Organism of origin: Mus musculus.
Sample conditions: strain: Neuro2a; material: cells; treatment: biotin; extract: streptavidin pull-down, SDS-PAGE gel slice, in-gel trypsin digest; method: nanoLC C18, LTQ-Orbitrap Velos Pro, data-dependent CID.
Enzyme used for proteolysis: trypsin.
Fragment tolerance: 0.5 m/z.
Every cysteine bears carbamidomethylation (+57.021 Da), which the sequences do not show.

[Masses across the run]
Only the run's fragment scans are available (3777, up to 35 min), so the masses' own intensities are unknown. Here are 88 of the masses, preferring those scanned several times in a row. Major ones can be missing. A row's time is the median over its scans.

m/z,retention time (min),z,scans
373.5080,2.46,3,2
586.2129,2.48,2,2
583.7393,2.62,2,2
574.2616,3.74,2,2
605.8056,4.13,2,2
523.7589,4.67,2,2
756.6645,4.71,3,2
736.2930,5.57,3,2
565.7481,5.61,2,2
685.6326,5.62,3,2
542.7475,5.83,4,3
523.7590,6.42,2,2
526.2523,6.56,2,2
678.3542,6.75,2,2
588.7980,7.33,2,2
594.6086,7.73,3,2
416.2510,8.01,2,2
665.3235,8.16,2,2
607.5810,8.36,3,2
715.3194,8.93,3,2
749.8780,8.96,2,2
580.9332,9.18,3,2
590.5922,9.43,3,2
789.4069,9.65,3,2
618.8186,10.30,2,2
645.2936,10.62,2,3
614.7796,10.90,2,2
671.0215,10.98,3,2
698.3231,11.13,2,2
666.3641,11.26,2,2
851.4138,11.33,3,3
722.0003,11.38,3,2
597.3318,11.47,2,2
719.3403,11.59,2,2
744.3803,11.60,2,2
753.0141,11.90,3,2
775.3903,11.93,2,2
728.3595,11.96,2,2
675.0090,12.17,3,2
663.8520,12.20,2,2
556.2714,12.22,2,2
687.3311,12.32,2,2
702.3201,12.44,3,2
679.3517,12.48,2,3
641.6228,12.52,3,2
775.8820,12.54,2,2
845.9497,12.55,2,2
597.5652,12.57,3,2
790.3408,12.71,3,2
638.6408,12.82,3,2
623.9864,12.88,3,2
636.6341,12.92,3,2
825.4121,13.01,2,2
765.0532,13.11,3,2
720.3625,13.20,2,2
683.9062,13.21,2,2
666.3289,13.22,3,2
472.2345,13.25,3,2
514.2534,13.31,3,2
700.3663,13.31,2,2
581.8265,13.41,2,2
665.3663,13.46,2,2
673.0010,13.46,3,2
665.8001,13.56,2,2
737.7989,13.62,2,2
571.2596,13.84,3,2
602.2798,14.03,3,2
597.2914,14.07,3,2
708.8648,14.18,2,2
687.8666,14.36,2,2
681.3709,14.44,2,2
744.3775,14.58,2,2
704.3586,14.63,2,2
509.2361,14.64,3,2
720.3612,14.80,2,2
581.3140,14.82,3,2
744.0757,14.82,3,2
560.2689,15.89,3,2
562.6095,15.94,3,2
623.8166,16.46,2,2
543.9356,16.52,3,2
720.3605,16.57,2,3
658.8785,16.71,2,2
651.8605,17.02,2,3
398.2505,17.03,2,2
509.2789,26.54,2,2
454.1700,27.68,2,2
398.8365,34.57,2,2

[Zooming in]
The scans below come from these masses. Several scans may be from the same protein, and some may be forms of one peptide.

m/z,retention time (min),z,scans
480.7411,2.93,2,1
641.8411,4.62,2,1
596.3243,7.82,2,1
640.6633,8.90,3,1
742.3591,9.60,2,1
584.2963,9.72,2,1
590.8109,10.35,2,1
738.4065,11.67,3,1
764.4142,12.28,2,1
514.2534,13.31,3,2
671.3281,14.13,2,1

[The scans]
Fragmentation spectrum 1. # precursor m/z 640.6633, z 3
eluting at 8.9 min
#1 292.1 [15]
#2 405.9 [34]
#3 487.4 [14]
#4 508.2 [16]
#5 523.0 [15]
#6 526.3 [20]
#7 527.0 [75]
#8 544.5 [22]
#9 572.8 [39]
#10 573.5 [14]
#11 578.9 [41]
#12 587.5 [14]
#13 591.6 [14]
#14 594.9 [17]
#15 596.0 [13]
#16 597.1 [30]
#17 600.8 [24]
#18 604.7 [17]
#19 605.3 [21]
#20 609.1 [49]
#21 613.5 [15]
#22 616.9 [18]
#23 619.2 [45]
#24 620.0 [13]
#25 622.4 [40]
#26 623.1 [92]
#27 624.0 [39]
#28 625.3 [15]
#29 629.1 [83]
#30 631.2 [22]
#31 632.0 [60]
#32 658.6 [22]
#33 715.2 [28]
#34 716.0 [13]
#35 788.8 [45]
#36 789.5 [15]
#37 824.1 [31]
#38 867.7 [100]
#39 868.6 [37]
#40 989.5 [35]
ID: GESAM(ox)LVENTKEEVIVR
Assignment confidence: 99%
Source protein: Reticulon-4 (Rtn4, Q99P72)
Peak annotations: [(487.4, "y8(2+)"), (544.5, "y9(2+)"), (609.1, "y10(2+)"), (658.6, "y11(2+)"), (715.2, "y12(2+)"), (788.8, "y13(2+)"), (526.3, "y13(3+)"), (867.7, "y15(2+)"), (578.9, "y15(3+)"), (605.3, "b6"), (824.1, "y14(2+) or b15(2+)")]

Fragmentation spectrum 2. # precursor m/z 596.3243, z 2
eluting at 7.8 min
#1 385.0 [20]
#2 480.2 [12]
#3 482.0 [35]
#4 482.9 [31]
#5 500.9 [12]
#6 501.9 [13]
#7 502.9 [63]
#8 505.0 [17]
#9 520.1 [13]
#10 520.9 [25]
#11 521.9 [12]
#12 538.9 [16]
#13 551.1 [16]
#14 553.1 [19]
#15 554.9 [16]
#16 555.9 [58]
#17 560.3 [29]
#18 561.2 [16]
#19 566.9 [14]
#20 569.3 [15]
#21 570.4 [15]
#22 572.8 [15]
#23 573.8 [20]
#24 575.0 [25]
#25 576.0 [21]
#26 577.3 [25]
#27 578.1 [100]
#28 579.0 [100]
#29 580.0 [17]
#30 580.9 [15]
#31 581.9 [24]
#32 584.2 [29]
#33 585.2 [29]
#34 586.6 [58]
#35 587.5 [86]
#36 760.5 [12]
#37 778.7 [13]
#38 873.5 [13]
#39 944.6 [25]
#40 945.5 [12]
ID: no confident match

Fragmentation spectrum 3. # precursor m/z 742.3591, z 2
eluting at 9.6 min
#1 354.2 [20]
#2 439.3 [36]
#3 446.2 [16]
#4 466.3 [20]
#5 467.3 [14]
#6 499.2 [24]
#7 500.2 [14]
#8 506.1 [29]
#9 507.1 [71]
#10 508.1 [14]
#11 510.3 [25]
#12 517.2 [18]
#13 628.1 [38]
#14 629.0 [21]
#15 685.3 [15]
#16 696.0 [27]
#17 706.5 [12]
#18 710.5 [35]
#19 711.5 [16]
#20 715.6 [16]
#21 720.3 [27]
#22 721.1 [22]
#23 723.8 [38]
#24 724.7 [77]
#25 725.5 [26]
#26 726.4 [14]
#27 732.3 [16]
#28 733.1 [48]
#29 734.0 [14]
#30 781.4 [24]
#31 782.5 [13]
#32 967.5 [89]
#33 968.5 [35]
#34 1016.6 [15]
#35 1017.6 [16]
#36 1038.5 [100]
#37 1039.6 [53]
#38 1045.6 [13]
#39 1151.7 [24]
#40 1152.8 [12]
ID: GSGMIAGEASLAYEK
Assignment confidence: 99%
Source protein: Acetyl-CoA carboxylase 2 (Acacb, E9Q4Z2)
Peak annotations: [(439.3, "y3"), (510.3, "y4"), (710.5, "y6"), (781.4, "y7"), (967.5, "y9"), (1038.5, "y10"), (1151.7, "y11"), (446.2, "b5"), (517.2, "b6"), (1045.6, "b12"), (499.2, "b6-18"), (685.3, "b8-18"), (1017.6, "a12"), (733.1, "precursor-18(2+)"), (711.5, "y6 isotope"), (782.5, "y7 isotope"), (968.5, "y9 isotope"), (1039.6, "y10 isotope"), (1152.8, "y11 isotope")]

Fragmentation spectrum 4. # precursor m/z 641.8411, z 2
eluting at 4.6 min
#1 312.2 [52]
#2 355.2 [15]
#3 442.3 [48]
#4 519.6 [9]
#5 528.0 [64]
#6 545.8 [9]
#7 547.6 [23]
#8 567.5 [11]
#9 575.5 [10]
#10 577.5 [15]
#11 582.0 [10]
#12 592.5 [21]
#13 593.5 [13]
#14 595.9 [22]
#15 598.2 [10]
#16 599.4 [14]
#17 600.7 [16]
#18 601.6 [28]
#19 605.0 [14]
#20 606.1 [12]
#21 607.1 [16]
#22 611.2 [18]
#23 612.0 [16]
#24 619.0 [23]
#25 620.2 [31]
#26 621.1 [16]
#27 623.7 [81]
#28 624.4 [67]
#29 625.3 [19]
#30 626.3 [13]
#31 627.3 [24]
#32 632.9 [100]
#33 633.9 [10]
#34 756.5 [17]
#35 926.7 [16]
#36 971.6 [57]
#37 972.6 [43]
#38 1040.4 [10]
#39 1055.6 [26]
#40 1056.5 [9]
ID: VKEGLEVTDHR
Assignment confidence: 99%
Source protein: Acetyl-CoA carboxylase 2 (Acacb, E9Q4Z2)
Peak annotations: [(312.2, "y2"), (627.3, "y5"), (756.5, "y6"), (926.7, "y8"), (1055.6, "y9"), (592.5, "y10(2+)"), (971.6, "b9"), (632.9, "precursor-18(2+)"), (972.6, "b9 isotope"), (1056.5, "y9 isotope")]

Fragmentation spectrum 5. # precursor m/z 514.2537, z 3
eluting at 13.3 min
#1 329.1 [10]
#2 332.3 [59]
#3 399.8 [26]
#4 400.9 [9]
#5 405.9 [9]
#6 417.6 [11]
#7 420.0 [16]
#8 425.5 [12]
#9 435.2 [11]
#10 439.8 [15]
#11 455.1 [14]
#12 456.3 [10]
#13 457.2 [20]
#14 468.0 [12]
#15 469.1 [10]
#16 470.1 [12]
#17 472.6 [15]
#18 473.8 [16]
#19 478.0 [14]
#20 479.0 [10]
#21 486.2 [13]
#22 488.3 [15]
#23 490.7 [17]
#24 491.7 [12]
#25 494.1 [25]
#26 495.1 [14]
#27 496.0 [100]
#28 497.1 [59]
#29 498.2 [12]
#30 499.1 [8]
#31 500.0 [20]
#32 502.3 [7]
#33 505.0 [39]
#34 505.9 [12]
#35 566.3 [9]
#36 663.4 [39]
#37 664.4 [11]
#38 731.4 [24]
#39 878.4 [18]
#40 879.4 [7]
ID: KAESAEDFPMLFR
Assignment confidence: 90%
Source protein: Acetyl-CoA carboxylase 2 (Acacb, E9Q4Z2)
Peak annotations: [(435.2, "y3"), (566.3, "y4"), (663.4, "y5"), (332.3, "y5(2+)"), (405.9, "y6(2+)"), (329.1, "b3"), (731.4, "b7"), (878.4, "b8"), (439.8, "b8(2+)"), (488.3, "b9(2+)"), (664.4, "y5 isotope"), (879.4, "b8 isotope")]

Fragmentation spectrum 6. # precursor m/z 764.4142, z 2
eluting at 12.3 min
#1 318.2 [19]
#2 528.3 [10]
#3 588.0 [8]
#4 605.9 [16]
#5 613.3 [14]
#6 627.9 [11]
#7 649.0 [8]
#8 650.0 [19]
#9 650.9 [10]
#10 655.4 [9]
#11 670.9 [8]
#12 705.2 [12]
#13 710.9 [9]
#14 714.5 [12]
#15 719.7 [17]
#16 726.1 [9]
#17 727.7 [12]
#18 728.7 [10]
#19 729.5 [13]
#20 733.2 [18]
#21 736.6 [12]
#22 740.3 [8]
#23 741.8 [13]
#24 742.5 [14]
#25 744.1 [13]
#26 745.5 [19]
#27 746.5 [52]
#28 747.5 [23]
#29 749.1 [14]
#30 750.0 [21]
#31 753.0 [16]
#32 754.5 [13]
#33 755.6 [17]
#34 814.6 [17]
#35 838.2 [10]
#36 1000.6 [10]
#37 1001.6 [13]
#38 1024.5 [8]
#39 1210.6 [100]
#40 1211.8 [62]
ID: M(ox)AVPISVSNPDLLR
Assignment confidence: 90%
Source protein: Acetyl-CoA carboxylase 2 (Acacb, E9Q4Z2)
Peak annotations: [(613.3, "y5"), (727.7, "y6"), (814.6, "y7"), (1000.6, "y9"), (1210.6, "y11"), (605.9, "y11(2+)"), (655.4, "y12(2+)"), (318.2, "b3"), (528.3, "b5"), (714.5, "b7"), (755.6, "precursor-18(2+)"), (1211.8, "y11 isotope")]

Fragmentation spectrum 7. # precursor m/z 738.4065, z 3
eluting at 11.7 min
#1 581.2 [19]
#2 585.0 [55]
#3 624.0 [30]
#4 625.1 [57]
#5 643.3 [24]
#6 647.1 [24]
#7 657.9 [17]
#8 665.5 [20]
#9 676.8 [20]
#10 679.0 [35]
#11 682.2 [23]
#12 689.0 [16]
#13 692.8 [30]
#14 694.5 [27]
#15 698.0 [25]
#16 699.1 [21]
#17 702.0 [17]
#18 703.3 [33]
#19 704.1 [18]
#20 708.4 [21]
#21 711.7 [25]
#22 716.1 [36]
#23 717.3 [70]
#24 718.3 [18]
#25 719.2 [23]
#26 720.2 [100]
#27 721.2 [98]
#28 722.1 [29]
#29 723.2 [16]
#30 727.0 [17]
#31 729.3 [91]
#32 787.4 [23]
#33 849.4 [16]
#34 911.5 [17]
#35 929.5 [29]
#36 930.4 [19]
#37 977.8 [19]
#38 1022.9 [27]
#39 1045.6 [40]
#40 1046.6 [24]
ID: GAPQPAAGGAAPVPAAGGGANSLLLK
Assignment confidence: 60%
Other contenders: anything else [40%]
Source protein: PH domain leucine-rich repeat-containing protein phosphatase 1 (Phlpp1, Q8CHE4), if the peptide is right
Peak annotations: [(929.5, "y10"), (585.0, "y13(2+)"), (849.4, "b11"), (1045.6, "b13"), (977.8, "b24(2+)"), (911.5, "y10-18"), (1046.6, "b13 isotope")]

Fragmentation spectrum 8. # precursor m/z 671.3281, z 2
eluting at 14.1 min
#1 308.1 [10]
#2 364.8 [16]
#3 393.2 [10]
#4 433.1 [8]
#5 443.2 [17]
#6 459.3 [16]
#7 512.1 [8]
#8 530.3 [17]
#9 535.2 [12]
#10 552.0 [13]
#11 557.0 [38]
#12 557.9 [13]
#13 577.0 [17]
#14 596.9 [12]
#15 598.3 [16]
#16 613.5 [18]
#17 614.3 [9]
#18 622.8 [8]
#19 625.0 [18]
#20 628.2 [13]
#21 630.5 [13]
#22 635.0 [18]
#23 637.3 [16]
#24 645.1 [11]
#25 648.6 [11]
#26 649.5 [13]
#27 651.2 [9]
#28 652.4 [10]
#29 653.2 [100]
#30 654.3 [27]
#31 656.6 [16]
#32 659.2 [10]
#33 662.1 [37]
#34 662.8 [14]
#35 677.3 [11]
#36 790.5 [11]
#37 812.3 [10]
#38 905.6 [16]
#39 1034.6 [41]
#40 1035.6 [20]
ID: FCEDLFAQIAK
Assignment confidence: 99%
Source protein: Kinesin-like protein KIF14 (Kif14, L0N7N1)
Peak annotations: [(459.3, "y4"), (530.3, "y5"), (677.3, "y6"), (790.5, "y7"), (905.6, "y8"), (1034.6, "y9"), (308.1, "b2"), (552.0, "b4"), (812.3, "b6"), (662.1, "precursor-18(2+)"), (1035.6, "y9 isotope")]

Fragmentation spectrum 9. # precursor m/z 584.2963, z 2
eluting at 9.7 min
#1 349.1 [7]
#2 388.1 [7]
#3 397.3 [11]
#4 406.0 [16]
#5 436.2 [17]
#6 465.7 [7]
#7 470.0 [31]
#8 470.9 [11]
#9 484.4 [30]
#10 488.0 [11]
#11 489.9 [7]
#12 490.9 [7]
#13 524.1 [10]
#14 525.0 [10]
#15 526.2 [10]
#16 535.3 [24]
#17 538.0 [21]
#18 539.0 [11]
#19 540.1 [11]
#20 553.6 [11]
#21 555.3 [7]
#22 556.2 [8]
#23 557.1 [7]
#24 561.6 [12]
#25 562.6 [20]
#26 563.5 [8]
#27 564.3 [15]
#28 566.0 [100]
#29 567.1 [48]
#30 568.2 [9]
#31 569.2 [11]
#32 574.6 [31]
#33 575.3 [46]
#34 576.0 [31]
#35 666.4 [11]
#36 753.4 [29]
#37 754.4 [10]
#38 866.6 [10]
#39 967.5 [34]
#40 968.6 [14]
ID: TVTISMVTCR
Assignment confidence: 99%
Source protein: Acetyl-CoA carboxylase 2 (Acacb, E9Q4Z2)
Peak annotations: [(436.2, "y3"), (535.3, "y4"), (666.4, "y5"), (753.4, "y6"), (866.6, "y7"), (967.5, "y8"), (397.3, "b4-18"), (484.4, "y8(2+) or b5-18"), (575.3, "precursor-18(2+)"), (754.4, "y6 isotope"), (968.6, "y8 isotope")]

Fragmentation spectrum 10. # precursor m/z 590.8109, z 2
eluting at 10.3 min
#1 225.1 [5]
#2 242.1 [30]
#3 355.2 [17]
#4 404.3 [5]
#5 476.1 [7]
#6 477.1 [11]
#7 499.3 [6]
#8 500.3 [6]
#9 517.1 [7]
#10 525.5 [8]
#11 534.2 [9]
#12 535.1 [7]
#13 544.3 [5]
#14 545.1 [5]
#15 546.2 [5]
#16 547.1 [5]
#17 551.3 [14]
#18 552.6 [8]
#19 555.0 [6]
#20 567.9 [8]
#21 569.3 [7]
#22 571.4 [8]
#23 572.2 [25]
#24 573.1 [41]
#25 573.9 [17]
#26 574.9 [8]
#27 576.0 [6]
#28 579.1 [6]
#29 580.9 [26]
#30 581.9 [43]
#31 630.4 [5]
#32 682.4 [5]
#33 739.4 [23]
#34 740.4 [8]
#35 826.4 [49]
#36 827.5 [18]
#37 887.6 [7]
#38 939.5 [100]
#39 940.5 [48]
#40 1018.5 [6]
ID: IQLSGMYNVR
Assignment confidence: 99%
Source protein: PH domain leucine-rich repeat-containing protein phosphatase 1 (Phlpp1, Q8CHE4)
Peak annotations: [(551.3, "y4"), (682.4, "y5"), (739.4, "y6"), (826.4, "y7"), (939.5, "y8"), (242.1, "b2"), (355.2, "b3"), (499.3, "b5"), (630.4, "b6"), (525.5, "y9-18(2+)"), (225.1, "b2-17"), (534.2, "y4-17 or y9(2+)"), (581.9, "precursor-18(2+)"), (740.4, "y6 isotope"), (827.5, "y7 isotope"), (940.5, "y8 isotope")]

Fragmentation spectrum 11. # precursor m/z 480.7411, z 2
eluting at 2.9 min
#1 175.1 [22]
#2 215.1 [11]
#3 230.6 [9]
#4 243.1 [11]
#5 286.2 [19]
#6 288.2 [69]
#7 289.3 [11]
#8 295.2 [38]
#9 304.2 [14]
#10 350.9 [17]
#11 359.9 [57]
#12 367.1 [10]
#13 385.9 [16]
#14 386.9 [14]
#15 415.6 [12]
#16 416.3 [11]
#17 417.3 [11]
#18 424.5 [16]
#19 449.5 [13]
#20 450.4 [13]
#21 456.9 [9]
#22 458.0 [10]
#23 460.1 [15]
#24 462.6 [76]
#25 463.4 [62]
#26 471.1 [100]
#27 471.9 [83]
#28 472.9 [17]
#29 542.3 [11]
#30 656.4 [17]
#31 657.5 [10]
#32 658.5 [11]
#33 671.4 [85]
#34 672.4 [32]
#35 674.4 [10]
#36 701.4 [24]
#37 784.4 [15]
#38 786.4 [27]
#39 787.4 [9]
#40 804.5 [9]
ID: LEEERER
Assignment confidence: 75%
Other contenders: EIEERER [15%]
Peak annotations (top candidate): [(175.1, "y1"), (304.2, "y2"), (460.1, "y3"), (295.2, "y4(2+)"), (359.9, "y5(2+)"), (424.5, "y6(2+)"), (243.1, "b2"), (786.4, "b6"), (701.4, "y5-17"), (215.1, "a2"), (286.2, "y2-18 or y4-18(2+)"), (787.4, "b6 isotope")]

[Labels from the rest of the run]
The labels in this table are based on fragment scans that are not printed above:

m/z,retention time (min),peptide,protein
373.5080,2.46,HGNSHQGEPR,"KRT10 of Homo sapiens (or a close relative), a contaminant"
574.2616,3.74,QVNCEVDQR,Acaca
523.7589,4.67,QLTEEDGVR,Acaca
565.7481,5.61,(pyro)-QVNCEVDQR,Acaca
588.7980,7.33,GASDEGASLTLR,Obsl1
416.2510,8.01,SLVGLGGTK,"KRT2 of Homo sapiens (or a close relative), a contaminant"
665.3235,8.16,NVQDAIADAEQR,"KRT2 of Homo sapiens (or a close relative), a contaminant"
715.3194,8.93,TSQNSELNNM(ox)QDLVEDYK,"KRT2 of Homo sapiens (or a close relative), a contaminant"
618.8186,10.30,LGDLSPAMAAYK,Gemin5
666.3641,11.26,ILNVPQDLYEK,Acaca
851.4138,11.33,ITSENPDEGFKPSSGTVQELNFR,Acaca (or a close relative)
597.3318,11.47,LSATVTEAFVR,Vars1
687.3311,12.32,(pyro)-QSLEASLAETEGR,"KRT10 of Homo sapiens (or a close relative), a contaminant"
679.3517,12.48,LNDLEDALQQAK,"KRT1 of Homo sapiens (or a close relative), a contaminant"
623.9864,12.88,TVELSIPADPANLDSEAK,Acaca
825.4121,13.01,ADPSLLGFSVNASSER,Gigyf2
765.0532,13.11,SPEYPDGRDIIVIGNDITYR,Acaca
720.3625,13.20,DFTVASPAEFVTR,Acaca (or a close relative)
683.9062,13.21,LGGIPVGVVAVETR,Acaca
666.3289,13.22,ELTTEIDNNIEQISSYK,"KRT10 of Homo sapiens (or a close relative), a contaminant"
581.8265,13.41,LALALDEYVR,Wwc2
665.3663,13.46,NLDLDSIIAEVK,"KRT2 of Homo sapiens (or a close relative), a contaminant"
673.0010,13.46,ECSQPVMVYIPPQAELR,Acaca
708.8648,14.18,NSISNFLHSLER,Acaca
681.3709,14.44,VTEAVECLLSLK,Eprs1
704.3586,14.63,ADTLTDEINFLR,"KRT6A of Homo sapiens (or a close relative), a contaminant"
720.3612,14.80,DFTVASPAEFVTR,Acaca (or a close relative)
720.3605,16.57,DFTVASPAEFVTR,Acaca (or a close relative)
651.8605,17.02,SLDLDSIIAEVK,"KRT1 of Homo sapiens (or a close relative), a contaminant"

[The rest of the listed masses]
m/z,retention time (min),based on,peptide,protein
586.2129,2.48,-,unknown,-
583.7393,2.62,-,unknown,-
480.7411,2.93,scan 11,LEEERER (uncertain),-
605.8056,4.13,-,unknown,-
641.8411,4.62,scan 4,VKEGLEVTDHR,Acacb
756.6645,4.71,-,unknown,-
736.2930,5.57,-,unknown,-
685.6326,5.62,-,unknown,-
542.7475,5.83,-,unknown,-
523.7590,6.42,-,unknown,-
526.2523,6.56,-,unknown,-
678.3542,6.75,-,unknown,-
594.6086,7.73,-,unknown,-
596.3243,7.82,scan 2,unknown,-
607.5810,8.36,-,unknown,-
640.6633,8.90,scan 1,GESAM(ox)LVENTKEEVIVR,Rtn4
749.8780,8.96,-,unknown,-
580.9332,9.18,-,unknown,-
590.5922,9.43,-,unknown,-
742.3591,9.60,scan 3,GSGMIAGEASLAYEK,Acacb
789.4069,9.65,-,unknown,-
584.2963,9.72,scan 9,TVTISMVTCR,Acacb
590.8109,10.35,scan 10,IQLSGMYNVR,Phlpp1
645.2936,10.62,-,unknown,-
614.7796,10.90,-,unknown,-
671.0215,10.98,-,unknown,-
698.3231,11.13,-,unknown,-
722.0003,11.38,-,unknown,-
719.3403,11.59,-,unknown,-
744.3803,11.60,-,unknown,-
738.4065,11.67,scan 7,GAPQPAAGGAAPVPAAGGGANSLLLK (uncertain),"Phlpp1, if the peptide is right"
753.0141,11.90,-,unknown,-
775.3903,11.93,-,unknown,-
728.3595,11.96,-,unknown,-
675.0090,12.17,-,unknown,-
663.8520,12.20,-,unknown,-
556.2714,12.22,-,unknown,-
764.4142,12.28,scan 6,M(ox)AVPISVSNPDLLR,Acacb
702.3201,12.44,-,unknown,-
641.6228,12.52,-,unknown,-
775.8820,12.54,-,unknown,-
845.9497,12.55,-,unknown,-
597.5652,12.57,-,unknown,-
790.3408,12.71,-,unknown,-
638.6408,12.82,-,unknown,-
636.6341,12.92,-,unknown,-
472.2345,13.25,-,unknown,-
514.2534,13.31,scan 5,KAESAEDFPMLFR,Acacb
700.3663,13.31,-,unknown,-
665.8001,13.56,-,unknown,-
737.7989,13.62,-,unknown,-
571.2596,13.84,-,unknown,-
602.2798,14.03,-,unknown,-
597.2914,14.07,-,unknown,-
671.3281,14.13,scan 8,FCEDLFAQIAK,Kif14
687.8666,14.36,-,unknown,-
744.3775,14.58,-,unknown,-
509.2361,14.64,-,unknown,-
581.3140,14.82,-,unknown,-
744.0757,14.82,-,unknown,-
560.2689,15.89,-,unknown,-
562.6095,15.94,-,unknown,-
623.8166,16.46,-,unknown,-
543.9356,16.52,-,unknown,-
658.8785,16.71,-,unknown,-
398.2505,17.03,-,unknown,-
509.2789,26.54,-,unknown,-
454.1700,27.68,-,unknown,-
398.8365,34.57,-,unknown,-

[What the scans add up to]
- Scans 3, 4, 5, 6 and 9: 5 peptides of Acetyl-CoA carboxylase 2 (Acacb, E9Q4Z2). These scans cover residues 456-468, 1325-1338, 1519-1529 and 1900-1924 of its 2448 residues.